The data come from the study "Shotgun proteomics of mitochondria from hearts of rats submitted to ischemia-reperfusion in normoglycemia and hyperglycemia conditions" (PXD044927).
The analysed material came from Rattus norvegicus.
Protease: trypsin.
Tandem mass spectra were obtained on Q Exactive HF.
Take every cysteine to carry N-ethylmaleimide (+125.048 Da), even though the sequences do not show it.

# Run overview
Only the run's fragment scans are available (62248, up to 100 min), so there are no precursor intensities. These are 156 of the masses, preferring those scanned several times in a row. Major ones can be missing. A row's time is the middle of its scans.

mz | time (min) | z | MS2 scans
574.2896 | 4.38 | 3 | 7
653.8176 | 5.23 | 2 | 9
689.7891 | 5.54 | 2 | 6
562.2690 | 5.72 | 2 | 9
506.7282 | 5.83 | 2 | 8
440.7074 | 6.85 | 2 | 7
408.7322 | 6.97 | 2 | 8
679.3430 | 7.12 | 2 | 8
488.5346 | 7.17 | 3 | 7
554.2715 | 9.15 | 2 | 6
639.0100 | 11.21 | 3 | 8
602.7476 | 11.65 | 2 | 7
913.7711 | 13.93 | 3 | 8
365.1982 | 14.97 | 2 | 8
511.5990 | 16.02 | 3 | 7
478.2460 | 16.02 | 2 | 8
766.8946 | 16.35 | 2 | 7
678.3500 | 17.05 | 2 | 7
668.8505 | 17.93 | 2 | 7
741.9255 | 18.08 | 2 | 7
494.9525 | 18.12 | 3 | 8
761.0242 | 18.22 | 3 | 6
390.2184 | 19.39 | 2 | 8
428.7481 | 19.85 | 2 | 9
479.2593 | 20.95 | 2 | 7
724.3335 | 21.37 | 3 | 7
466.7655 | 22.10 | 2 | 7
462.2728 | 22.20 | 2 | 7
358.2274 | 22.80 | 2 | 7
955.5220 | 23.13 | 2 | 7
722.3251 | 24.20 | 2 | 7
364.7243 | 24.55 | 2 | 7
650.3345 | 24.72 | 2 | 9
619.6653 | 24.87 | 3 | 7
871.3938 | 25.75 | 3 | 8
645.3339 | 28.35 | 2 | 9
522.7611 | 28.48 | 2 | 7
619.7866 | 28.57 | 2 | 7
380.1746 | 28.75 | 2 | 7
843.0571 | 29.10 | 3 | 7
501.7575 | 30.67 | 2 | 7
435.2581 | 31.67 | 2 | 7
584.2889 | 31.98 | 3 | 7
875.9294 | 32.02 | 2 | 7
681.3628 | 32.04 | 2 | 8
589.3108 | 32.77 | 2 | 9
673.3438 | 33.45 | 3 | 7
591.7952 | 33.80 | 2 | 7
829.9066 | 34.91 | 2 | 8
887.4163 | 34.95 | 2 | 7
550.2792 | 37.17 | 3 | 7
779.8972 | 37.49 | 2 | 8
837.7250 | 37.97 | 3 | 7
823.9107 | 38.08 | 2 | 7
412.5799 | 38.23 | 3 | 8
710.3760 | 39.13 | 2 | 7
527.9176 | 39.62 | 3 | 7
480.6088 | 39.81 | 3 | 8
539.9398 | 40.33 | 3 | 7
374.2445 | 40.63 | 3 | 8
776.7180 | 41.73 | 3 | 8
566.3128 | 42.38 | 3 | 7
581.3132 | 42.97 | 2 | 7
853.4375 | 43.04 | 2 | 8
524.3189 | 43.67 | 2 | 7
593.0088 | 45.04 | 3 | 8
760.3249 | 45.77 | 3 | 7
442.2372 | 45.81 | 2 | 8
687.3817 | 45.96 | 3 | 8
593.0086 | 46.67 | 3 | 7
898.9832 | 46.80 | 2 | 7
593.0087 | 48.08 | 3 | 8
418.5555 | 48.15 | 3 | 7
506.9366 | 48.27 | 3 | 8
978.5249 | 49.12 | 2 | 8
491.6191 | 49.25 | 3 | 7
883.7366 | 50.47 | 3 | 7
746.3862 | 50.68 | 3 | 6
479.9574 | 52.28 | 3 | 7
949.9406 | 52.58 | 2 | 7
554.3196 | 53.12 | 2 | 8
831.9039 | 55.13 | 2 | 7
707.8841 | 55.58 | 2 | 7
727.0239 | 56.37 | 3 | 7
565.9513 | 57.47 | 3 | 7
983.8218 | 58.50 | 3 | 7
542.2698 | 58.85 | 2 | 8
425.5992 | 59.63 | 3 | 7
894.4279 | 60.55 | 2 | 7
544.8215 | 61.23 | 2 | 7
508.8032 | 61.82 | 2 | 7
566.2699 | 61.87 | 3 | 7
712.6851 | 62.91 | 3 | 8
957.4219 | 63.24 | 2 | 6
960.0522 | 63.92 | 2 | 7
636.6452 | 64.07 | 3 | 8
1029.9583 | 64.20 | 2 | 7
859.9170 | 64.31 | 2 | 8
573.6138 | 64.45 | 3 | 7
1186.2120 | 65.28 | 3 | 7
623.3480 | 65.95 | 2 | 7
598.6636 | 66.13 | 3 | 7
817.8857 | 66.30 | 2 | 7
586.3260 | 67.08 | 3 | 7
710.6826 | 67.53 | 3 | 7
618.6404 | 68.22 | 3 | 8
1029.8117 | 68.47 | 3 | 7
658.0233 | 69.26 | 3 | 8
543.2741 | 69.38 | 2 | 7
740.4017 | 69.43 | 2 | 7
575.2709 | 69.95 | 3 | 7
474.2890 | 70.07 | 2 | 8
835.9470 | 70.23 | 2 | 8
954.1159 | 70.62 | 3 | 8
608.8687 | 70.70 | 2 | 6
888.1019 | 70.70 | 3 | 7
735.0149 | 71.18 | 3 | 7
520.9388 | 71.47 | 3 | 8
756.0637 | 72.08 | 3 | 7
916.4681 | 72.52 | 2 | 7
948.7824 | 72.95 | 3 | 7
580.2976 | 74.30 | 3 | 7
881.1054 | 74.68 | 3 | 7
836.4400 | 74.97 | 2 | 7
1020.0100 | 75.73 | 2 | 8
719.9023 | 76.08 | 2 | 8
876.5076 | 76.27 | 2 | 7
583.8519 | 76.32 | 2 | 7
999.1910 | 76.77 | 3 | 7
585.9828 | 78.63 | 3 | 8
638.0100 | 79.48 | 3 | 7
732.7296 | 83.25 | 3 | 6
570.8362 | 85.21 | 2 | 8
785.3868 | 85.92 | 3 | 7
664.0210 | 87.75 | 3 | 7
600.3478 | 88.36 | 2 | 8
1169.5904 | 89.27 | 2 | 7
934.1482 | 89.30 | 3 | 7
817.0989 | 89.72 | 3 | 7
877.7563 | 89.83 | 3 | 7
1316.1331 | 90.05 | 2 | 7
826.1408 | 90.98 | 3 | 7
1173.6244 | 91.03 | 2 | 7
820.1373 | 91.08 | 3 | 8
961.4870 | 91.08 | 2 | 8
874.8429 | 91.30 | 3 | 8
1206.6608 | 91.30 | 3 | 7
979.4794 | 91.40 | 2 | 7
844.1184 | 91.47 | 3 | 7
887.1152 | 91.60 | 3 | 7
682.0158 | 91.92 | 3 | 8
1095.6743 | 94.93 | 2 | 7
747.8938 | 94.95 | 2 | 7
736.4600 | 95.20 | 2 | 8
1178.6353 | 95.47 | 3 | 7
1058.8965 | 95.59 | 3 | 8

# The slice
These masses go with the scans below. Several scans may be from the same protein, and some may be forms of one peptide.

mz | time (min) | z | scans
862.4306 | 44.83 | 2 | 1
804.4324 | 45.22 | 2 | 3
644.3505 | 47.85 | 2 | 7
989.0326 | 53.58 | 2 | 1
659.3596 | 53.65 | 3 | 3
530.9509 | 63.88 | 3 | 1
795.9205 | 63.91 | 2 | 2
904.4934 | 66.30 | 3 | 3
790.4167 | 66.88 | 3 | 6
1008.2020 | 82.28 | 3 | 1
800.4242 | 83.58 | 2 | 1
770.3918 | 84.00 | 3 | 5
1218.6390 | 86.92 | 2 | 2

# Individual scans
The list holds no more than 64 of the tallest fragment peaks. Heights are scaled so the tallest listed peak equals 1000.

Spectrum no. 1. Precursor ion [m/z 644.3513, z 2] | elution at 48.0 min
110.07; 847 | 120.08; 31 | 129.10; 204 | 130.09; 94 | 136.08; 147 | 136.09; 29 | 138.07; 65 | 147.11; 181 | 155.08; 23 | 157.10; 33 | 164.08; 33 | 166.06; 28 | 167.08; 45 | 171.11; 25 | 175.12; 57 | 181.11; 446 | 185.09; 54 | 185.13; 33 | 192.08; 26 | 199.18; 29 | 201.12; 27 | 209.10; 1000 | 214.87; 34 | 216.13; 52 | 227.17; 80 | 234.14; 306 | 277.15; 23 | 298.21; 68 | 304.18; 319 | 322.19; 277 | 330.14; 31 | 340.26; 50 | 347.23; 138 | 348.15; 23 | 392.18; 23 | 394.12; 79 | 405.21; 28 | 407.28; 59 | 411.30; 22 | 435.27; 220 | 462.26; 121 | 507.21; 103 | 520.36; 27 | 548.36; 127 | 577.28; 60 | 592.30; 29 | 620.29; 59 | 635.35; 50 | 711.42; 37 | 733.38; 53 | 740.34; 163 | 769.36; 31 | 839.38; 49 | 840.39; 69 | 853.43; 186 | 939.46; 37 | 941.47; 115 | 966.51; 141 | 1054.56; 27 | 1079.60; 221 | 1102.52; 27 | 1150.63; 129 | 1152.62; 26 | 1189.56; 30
Plausible peptides: {"HALIIYDDLSK": "confident"}
What each peak is:
110.07: Imm-H
129.10: y1-H2O
130.09: y1-NH3
136.08: Imm-Y
147.11: y1
181.11: a2
185.13: int. AL
199.18: int. LI-CO
201.12: int. LS
209.10: b2
216.13: y2-H2O
227.17: int. LI
234.14: y2
277.15: int. IY
298.21: int. ALI
304.18: b3-H2O
322.19: b3
340.26: int. LII
347.23: y3
392.18: int. IYD
394.12: int. YDD
407.28: a4
411.30: int. ALII
435.27: b4
462.26: y4
507.21: int. IYDD
520.36: a5
548.36: b5
577.28: y5
635.35: parent-H2O^2+
711.42: b6
740.34: y6
853.43: y7
941.47: b8
966.51: y8
1054.56: b9
1079.60: y9
1150.63: y10

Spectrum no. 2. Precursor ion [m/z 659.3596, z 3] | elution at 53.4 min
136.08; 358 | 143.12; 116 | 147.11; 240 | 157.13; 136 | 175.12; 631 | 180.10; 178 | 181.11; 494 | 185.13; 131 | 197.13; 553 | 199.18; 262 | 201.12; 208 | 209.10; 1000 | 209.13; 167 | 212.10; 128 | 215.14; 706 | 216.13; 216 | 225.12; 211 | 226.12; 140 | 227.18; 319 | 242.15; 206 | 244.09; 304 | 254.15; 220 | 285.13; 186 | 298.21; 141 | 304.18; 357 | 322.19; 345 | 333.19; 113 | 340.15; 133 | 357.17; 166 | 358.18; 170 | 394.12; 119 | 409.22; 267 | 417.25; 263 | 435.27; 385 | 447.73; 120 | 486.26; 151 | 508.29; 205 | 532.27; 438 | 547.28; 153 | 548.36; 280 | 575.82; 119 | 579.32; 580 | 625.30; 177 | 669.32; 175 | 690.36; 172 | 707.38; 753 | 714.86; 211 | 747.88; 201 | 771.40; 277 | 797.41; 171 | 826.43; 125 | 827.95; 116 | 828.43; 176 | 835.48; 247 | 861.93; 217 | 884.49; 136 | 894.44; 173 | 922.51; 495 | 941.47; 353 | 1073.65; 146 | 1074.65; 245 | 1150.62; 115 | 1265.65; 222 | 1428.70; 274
Against scan 1, this peptide measures about 688.37 Da heavier. Recurring here: that scan's b2, b3, b4, b5 and b8. Shifted by that mass: that scan's y1 to 835.48 (y7 here), y2 to 922.51 (y8 here), y4 to 1150.62 (y10 here), y5 to 1265.65 (y11 here), y6 to 1428.70 (y12 here).
Plausible peptides: {"HALIIYDDLSKQAVAYR": "confident"}
What each peak is:
136.08: Imm-Y
157.13: int. AL-CO
175.12: y1
181.11: a2
185.13: int. AL
199.18: int. LI-CO
201.12: int. LS
209.10: b2
216.13: int. SK
227.18: int. LI
242.15: int. AVA
298.21: int. ALI
304.18: b3-H2O
322.19: b3
394.12: int. YDD
409.22: y3
435.27: b4
508.29: y4
548.36: b5
575.82: y10^2+
579.32: y5
690.36: y6-NH3
707.38: y6
714.86: y12^2+
771.40: y13^2+
827.95: y14^2+
835.48: y7
884.49: y15^2+
922.51: y8
941.47: b8
1150.62: y10
1265.65: y11
1428.70: y12

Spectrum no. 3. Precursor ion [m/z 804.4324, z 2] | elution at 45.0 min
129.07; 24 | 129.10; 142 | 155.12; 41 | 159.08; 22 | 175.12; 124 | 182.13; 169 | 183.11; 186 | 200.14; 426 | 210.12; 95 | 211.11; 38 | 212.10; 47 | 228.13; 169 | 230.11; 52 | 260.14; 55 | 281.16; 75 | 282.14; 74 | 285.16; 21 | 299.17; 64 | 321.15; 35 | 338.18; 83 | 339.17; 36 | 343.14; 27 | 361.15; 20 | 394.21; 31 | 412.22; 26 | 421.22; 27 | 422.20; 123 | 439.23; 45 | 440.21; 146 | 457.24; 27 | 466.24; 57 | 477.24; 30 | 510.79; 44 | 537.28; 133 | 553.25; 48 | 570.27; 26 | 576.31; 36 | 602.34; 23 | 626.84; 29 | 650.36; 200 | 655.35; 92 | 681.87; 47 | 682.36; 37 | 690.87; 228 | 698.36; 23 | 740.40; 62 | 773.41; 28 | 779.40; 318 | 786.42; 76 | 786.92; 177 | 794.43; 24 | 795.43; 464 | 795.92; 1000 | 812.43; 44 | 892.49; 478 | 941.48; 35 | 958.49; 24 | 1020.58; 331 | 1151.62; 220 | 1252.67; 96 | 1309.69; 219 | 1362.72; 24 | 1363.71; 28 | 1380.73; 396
Plausible peptides: {"QVAGTMKLELAQYR": "confident"}
What each peak is:
129.07: int. AG
159.08: int. GT
175.12: y1
200.14: a2
210.12: b2-H2O
211.11: b2-NH3
212.10: int. AGT-H2O
228.13: b2
230.11: int. AGT
260.14: int. MK
281.16: b3-H2O
282.14: b3-NH3
299.17: b3
321.15: y2-NH3
338.18: y2
339.17: b4-NH3
361.15: int. AGTM
439.23: b5-H2O
440.21: b5-NH3
457.24: b5
466.24: y3
510.79: y8^2+
537.28: y4
570.27: b6-H2O
576.31: y9^2+
626.84: y10^2+
650.36: y5
655.35: y11^2+
681.87: y12-H2O^2+
682.36: y12-NH3^2+
690.87: y12^2+
698.36: b7-H2O
740.40: y13^2+
779.40: y6
795.43: parent-H2O^2+
795.92: parent-NH3^2+
812.43: b8-NH3
892.49: y7
941.48: b9-NH3
958.49: b9
1020.58: y8
1151.62: y9
1252.67: y10
1309.69: y11
1362.72: y12-H2O
1363.71: y12-NH3
1380.73: y12

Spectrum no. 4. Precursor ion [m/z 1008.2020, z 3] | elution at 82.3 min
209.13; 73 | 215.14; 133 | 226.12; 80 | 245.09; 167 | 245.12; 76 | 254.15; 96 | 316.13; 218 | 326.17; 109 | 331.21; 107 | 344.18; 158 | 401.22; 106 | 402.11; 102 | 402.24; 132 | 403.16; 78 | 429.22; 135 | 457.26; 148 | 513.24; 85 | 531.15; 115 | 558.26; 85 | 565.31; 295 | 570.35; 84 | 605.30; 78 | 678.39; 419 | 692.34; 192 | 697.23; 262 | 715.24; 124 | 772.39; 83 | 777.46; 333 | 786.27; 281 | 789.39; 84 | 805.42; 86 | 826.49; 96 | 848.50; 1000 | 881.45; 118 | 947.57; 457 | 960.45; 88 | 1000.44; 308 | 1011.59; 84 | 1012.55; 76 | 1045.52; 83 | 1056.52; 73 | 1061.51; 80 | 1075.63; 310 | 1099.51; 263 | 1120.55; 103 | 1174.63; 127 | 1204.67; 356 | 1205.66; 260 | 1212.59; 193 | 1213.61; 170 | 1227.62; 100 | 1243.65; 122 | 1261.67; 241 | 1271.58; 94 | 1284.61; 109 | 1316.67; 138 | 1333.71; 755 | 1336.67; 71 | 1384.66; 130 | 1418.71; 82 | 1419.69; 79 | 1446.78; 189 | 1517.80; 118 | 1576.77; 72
Plausible peptides: {"LTELLKQGQYSPM[Oxidation]AIEEQVAVIYAGVR": "confident"}
What each peak is:
215.14: b2
245.09: int. PM[Oxidation]
316.13: int. PM[Oxidation]A
326.17: b3-H2O
331.21: y3
344.18: b3
402.24: y4
403.16: int. SPM[Oxidation]A
429.22: int. PM[Oxidation]AI
457.26: b4
558.26: int. PM[Oxidation]AIE
565.31: y5
570.35: b5
678.39: y6
777.46: y7
826.49: b7
848.50: y8
881.45: y16^2+
947.57: y9
1011.59: b9
1075.63: y10
1174.63: b10
1204.67: y11
1243.65: b11-H2O
1261.67: b11
1316.67: y12-NH3
1333.71: y12
1446.78: y13
1517.80: y14
1576.77: b14

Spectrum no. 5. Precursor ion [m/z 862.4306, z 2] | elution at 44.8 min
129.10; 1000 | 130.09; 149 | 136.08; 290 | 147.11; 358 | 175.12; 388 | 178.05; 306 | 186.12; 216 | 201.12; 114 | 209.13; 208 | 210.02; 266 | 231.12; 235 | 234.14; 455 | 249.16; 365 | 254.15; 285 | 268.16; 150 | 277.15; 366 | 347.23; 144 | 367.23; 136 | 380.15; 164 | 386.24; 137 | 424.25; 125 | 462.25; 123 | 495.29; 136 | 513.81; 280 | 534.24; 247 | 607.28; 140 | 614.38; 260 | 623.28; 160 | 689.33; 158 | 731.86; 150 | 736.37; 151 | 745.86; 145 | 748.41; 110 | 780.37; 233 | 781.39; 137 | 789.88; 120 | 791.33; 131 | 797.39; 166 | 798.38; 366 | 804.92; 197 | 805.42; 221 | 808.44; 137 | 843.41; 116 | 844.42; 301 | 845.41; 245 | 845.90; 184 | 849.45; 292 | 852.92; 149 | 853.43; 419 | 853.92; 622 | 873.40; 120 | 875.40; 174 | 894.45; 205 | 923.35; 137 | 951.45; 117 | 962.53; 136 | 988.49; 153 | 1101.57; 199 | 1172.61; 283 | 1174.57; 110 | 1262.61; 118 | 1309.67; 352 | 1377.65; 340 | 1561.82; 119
Against scan 1, this peptide measures about 436.16 Da heavier. The peaks in common include scan 1's y1, y2, y3 and y4. Shifted by that mass: that scan's b8 to 1377.65 (b12 here).
Plausible peptides: {"DNGKHALIIYDDLSK, carrying a sodium ion in place of a proton (+21.982 Da) at an undetermined site": "fairly confident"}
What each peak is:
129.10: y1-H2O
130.09: y1-NH3
136.08: Imm-Y
147.11: y1
186.12: int. GK
201.12: int. LS
234.14: y2
249.16: int. IY-CO
277.15: int. IY
347.23: y3
462.25: y4
534.24: b5-H2O
623.28: b6
689.33: b12^2+
736.37: b7
745.86: b13^2+
780.37: b14-H2O^2+
804.92: y14^2+
805.42: y14^2+ iso1
849.45: b8
853.43: parent-H2O^2+
853.92: parent-NH3^2+
875.40: y7
962.53: b9
988.49: y8
1101.57: y9
1172.61: y10
1262.61: b11
1309.67: y11
1377.65: b12

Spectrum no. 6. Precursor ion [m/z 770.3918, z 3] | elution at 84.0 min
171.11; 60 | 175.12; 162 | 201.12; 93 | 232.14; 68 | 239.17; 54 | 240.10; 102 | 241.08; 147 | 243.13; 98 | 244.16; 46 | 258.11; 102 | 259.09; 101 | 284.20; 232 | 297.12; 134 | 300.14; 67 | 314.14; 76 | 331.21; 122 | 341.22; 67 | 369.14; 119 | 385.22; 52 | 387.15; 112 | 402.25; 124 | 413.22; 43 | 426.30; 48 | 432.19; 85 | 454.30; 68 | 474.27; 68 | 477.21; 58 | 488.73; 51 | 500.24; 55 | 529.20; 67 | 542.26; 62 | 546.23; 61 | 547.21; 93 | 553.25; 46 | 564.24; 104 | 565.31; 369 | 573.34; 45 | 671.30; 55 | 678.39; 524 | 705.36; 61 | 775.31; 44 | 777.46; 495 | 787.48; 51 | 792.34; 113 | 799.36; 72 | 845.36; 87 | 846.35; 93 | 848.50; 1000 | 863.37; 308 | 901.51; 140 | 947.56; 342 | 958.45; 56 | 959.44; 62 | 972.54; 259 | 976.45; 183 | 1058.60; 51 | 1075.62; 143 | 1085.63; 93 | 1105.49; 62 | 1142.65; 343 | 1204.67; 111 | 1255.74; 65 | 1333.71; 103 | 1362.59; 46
Against scan 4, the neutral mass is about 713.43 Da lighter. The peaks in common include scan 4's y5, y6, y7, y8, y9, y10, y11 and y12.
Plausible peptides: {"QGQYSPMAIEEQVAVIYAGVR": "confident"}
What each peak is:
171.11: int. VA
175.12: y1
240.10: int. EQ-H2O
241.08: int. EE-H2O
243.13: int. IE
258.11: int. EQ
259.09: int. EE
284.20: int. AVI
297.12: b3-NH3
300.14: int. PMA
314.14: b3
331.21: y3
369.14: int. EEQ-H2O
385.22: y4-NH3
387.15: int. EEQ
402.25: y4
413.22: int. PMAI
477.21: b4
542.26: int. PMAIE
546.23: b5-H2O
547.21: b5-NH3
564.24: b5
565.31: y5
671.30: int. PMAIEE
678.39: y6
775.31: b7-NH3
777.46: y7
792.34: b7
845.36: b8-H2O
846.35: b8-NH3
848.50: y8
863.37: b8
947.56: y9
958.45: b9-H2O
959.44: b9-H2O iso1
976.45: b9
1058.60: y10-NH3
1075.62: y10
1105.49: b10
1204.67: y11
1333.71: y12
1362.59: b12

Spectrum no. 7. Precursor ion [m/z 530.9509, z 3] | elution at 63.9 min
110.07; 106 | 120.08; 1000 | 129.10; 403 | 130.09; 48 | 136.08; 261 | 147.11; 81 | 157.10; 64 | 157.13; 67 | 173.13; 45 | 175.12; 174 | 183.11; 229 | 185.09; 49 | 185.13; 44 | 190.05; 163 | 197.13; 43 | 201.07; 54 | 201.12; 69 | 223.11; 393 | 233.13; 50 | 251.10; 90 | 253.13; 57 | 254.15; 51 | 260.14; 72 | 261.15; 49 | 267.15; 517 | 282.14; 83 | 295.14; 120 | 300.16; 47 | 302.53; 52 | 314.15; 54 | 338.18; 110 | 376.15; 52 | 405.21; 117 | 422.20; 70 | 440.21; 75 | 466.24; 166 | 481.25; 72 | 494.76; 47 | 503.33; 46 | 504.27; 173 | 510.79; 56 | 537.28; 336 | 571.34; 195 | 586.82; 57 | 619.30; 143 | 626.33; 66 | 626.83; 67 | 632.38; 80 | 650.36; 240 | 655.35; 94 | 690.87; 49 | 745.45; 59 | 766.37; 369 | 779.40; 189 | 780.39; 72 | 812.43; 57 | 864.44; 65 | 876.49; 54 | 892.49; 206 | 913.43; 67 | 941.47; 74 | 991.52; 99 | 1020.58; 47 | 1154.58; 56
Relative to scan 3, this peptide measures about 17.02 Da lighter. The peaks in common include that scan's y4, y5, y6, y7, y8, y8^2+, y11^2+ and y12^2+. Moved by the same mass: that scan's b3 to 282.14, b5 to 440.21, b9 to 941.47.
Plausible peptides: {"[Gln->pyro-Glu]-QVAGTMKLELAQYR": "confident"}
What each peak is:
136.08: Imm-Y
175.12: y1
183.11: a2
254.15: a3
282.14: b3
338.18: y2
422.20: b5-H2O
440.21: b5
466.24: y3
510.79: y8^2+
537.28: y4
650.36: y5
655.35: y11^2+
690.87: y12^2+
779.40: y6
812.43: b8
892.49: y7
941.47: b9
1020.58: y8
Apparently also in the isolation window: SYSPYDMLESIRK (3+), giving y1 147.11, b2 251.10, y4 503.33, y5 632.38, y6 745.45, y7 876.49, y8 991.52

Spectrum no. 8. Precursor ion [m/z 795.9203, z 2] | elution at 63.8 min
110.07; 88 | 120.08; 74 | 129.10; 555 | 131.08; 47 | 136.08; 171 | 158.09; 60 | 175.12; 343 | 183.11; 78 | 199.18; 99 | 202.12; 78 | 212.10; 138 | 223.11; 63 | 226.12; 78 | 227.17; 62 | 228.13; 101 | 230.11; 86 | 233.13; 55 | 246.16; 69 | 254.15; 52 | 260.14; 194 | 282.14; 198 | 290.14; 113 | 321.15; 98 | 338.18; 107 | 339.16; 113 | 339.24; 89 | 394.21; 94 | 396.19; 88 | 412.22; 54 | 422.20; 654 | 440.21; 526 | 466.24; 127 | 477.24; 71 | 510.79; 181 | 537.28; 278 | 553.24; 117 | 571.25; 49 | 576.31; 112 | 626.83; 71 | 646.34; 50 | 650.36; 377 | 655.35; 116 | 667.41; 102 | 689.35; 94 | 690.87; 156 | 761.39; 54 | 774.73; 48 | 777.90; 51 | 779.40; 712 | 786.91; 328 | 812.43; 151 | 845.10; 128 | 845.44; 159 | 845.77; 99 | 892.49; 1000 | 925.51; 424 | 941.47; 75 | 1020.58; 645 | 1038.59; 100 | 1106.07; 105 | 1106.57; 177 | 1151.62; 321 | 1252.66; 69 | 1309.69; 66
The same neutral mass as scan 7, in a different charge state and at about the same time. The peaks in common include that scan's y4, y5, y6, y7, y8, y8^2+, y11^2+ and y12^2+.
Plausible peptides: {"[Gln->pyro-Glu]-QVAGTMKLELAQYR": "confident"}
What each peak is:
136.08: Imm-Y
158.09: y1-NH3
175.12: y1
183.11: a2
212.10: int. AGT-H2O
228.13: int. VAG
230.11: int. AGT
254.15: a3
260.14: int. MK
282.14: b3
321.15: b4-H2O
338.18: y2
339.16: b4
412.22: a5
422.20: b5-H2O
440.21: b5
466.24: y3
510.79: y8^2+
537.28: y4
553.24: b6-H2O
571.25: b6
576.31: y9^2+
626.83: y10^2+
646.34: y11-H2O^2+
650.36: y5
655.35: y11^2+
690.87: y12^2+
761.39: y6-H2O
779.40: y6
786.91: parent-H2O^2+
812.43: b8
892.49: y7
941.47: b9
1020.58: y8
1151.62: y9
1252.66: y10
1309.69: y11

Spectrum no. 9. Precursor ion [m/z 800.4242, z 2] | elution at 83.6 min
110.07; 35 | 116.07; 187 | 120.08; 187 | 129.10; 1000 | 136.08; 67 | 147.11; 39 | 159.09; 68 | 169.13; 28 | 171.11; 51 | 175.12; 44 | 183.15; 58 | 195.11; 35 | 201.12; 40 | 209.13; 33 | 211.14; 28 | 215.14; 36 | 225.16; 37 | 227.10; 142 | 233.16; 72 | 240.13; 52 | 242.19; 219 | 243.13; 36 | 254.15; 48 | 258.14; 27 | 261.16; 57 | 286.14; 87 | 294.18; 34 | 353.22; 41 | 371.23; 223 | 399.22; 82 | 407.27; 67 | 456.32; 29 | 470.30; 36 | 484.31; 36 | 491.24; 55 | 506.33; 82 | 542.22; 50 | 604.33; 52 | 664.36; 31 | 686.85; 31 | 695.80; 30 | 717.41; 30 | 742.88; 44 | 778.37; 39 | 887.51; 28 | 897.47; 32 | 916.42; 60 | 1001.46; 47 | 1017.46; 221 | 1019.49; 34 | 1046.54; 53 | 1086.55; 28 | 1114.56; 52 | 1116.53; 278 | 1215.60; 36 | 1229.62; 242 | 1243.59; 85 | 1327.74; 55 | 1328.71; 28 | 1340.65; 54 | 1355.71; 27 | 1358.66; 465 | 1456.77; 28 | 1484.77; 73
Plausible peptides: {"LKEIVTNFLAGFEP and a sodium ion in place of a proton (+21.982 Da), position not fixed by the fragments": "fairly confident"}
What each peak is:
116.07: y1
120.08: Imm-F
201.12: int. VT
215.14: int. EI-CO
225.16: b2-NH3
233.16: int. FL-CO
240.13: int. KE-H2O
242.19: b2
243.13: int. EI
258.14: int. KE
261.16: int. FL
353.22: b3-H2O
371.23: b3
456.32: a4
470.30: int. KEIV
484.31: b4
542.22: y5
742.88: b13^2+
916.42: y8
1017.46: y9
1116.53: y10
1229.62: y11
1340.65: y12-H2O
1358.66: y12
1484.77: b13

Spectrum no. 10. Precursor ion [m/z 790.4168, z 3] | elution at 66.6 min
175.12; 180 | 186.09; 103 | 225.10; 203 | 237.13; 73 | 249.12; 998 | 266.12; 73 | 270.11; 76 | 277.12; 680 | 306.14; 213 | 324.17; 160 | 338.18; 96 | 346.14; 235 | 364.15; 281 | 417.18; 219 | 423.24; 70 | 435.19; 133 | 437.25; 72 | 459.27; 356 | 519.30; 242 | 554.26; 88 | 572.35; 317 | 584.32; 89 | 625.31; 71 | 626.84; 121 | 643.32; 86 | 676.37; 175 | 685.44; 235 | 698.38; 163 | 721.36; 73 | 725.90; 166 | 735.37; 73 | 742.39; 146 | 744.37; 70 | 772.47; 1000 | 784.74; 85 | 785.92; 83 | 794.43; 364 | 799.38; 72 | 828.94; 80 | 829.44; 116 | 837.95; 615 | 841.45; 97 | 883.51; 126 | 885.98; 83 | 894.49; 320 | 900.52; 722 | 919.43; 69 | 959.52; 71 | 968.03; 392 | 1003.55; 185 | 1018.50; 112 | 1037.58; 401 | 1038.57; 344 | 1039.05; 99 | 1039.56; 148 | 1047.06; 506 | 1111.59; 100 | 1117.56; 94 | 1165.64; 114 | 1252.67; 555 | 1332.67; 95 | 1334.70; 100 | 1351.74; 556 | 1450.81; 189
Plausible peptides: {"FESAFLSHVVSQHQSLLGNIR": "confident"}
What each peak is:
175.12: y1
225.10: int. SH
237.13: int. HV
249.12: a2
266.12: int. QH
277.12: b2
306.14: int. SAF
324.17: int. SHV
338.18: int. LSH
346.14: b3-H2O
364.15: b3
417.18: b4-H2O
423.24: int. SHVV
435.19: b4
437.25: int. LSHV
459.27: y4
519.30: y9^2+
572.35: y5
626.84: y11^2+
676.37: y12^2+
685.44: y6
698.38: y19^3+
725.90: y13^2+
772.47: y7
784.74: parent-NH3^3+
785.92: y14-NH3^2+
794.43: y14^2+
799.38: b14^2+
828.94: y15-H2O^2+
829.44: y15-NH3^2+
837.95: y15^2+
883.51: y8-NH3
885.98: y16-NH3^2+
894.49: y16^2+
900.52: y8
919.43: b8
959.52: y17-NH3^2+
968.03: y17^2+
1003.55: y18^2+
1018.50: b9
1037.58: y9
1047.06: y19^2+
1111.59: y20^2+
1117.56: b10
1165.64: y10
1252.67: y11
1332.67: b12
1334.70: y12-NH3
1351.74: y12
1450.81: y13

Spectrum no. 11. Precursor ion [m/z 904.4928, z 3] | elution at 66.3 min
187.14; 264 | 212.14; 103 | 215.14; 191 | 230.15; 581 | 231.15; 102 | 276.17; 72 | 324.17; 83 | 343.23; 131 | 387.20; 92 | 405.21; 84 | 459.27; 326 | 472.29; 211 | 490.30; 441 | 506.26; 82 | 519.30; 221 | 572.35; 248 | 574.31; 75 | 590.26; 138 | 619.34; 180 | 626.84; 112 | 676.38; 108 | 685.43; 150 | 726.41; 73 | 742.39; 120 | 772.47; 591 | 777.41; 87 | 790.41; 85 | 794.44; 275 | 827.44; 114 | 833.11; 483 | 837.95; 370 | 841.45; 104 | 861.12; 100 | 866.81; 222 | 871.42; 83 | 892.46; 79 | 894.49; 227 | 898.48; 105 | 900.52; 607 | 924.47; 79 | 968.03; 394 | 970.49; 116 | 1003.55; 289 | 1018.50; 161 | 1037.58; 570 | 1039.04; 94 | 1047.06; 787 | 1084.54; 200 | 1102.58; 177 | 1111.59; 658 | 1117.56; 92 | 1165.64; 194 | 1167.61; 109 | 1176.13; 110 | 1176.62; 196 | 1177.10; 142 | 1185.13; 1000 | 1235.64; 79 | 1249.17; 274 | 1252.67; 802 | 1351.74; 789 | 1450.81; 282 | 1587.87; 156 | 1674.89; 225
Against scan 10, this peptide measures about 342.23 Da heavier. Shared peaks include that scan's y12^2+, y13, y14^2+, y16^2+, y17^2+, y18^2+, y19^2+ and y20^2+. Shifted by that mass: scan 10's b2 to 619.34 (b5 here), b4 to 777.41 (b7 here), b12 to 1674.89 (b15 here).
Plausible peptides: {"ITKFESAFLSHVVSQHQSLLGNIR": "confident"}
What each peak is:
187.14: a2
212.14: int. TK-H2O
215.14: b2
230.15: int. TK
231.15: int. TK iso1
276.17: int. KF
324.17: int. SHV
343.23: b3
387.20: int. KFE-H2O
405.21: int. KFE
459.27: y4
472.29: b4-H2O
490.30: b4
506.26: int. TKFE
572.35: y5
619.34: b5
626.84: y11^2+
676.38: y12^2+
685.43: y6
772.47: y7
777.41: b7
794.44: y14^2+
833.11: y22^3+
894.49: y16^2+
898.48: parent-H2O^3+
900.52: y8
924.47: b8
968.03: y17^2+
1003.55: y18^2+
1047.06: y19^2+
1102.58: y20-H2O^2+
1111.59: y20^2+
1165.64: y10
1176.62: y21-NH3^2+
1185.13: y21^2+
1235.64: y11-NH3
1249.17: y22^2+
1252.67: y11
1351.74: y12
1450.81: y13
1587.87: y14
1674.89: b15

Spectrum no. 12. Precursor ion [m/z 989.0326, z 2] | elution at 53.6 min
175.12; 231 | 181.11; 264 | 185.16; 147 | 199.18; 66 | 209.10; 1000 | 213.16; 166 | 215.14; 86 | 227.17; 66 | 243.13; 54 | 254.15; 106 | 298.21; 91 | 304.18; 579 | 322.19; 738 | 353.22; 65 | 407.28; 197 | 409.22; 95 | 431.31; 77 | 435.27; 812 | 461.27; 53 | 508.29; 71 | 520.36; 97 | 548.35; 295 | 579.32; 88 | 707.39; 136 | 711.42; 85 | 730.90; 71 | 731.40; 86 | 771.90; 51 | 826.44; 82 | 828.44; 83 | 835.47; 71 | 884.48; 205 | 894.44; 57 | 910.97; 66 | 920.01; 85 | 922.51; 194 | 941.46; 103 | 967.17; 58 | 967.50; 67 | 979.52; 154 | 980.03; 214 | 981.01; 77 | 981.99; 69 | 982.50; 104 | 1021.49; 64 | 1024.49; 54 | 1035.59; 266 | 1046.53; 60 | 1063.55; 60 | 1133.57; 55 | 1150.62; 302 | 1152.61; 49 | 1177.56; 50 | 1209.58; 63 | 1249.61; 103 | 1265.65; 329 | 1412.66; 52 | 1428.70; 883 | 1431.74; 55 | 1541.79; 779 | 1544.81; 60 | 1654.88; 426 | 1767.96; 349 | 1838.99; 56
Plausible peptides: {"HALIIYDDLSKQAVAYR selected as M+1": "confident"}
What each peak is:
175.12: y1
181.11: a2
199.18: int. LI-CO
209.10: b2
227.17: int. LI
298.21: int. ALI
304.18: b3-H2O
322.19: b3
407.28: a4
409.22: y3
435.27: b4
508.29: y4
520.36: a5
548.35: b5
579.32: y5
707.39: y6
711.42: b6
826.44: b7
835.47: y7
884.48: y15^2+
920.01: y16^2+
922.51: y8
941.46: b8
979.52: parent-H2O^2+
980.03: parent-NH3^2+
1035.59: y9
1150.62: y10
1265.65: y11
1428.70: y12
1541.79: y13
1654.88: y14
1767.96: y15
1838.99: y16

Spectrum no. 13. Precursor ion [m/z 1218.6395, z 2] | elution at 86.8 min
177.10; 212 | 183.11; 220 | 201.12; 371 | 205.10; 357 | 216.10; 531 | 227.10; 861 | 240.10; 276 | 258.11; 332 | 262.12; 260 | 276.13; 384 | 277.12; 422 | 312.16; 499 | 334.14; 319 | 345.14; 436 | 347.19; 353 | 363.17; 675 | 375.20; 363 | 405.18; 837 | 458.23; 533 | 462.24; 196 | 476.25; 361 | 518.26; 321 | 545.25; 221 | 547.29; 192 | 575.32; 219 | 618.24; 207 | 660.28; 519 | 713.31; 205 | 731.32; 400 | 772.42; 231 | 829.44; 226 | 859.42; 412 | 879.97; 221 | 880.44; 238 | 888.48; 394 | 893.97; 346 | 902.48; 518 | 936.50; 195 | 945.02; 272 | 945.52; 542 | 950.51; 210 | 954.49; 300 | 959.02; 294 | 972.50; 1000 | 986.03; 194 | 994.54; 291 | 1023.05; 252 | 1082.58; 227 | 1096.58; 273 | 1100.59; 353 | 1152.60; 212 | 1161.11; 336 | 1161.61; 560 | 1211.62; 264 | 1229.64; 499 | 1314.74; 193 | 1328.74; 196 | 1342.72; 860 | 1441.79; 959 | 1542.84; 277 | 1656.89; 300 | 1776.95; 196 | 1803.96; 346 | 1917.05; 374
Plausible peptides: {"ISEQSDAKLKEIVTNFLAGFEP": "confident"}
What each peak is:
177.10: int. GF-CO
183.11: b2-H2O
201.12: b2
205.10: int. GF
216.10: int. QS
227.10: y2-H2O
240.10: int. EQ-H2O
258.11: int. EQ
262.12: int. NF
276.13: int. AGF
277.12: int. FE
312.16: b3-H2O
334.14: int. GFE
345.14: int. SEQ
363.17: int. TNF
375.20: int. NFL
405.18: int. AGFE
458.23: b4
462.24: int. VTNF
476.25: int. TNFL
545.25: b5
660.28: b6
713.31: b7-H2O
731.32: b7
859.42: b8
893.97: b16-NH3^2+
902.48: b16^2+
950.51: b17-NH3^2+
954.49: b9-H2O
959.02: b17^2+
972.50: b9
986.03: b18-NH3^2+
994.54: b18^2+
1023.05: b19^2+
1082.58: b10-H2O
1096.58: b20^2+
1100.59: b10
1152.60: b21-NH3^2+
1161.11: b21^2+
1161.61: b21^2+ iso1
1211.62: b11-H2O
1229.64: b11
1342.72: b12
1441.79: b13
1542.84: b14
1656.89: b15
1803.96: b16
1917.05: b17

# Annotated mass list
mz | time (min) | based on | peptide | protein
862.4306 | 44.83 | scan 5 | DNGKHALIIYDDLSK plus a sodium ion in place of a proton (+21.982 Da), site not determined | Atp5f1a
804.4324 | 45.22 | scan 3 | QVAGTMKLELAQYR | Atp5f1a
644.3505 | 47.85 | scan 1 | HALIIYDDLSK | Atp5f1a
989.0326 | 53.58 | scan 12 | HALIIYDDLSKQAVAYR selected as M+1 | Atp5f1a
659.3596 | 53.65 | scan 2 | HALIIYDDLSKQAVAYR | Atp5f1a
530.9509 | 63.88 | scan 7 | [Gln->pyro-Glu]-QVAGTMKLELAQYR | Atp5f1a
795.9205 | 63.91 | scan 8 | [Gln->pyro-Glu]-QVAGTMKLELAQYR | Atp5f1a
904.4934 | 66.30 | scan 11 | ITKFESAFLSHVVSQHQSLLGNIR | Atp5f1a
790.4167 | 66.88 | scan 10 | FESAFLSHVVSQHQSLLGNIR | Atp5f1a
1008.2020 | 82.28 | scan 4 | LTELLKQGQYSPM[Oxidation]AIEEQVAVIYAGVR | Atp5f1a
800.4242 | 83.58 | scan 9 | LKEIVTNFLAGFEP with a sodium ion in place of a proton (+21.982 Da); the site is not settled | Atp5f1a
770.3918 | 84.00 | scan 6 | QGQYSPMAIEEQVAVIYAGVR | Atp5f1a
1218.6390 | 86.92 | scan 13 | ISEQSDAKLKEIVTNFLAGFEP | Atp5f1a

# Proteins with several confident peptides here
- Scans 1, 2, 3, 4, 5, 6, 7, 8, 9, 10, 11, 12 and 13: 10 peptides of ATP synthase F(1) complex subunit alpha, mitochondrial (Atp5f1a, P15999). These scans cover residues 302-322, 428-441, 467-493, 504-527 and 532-553 of its 553 residues.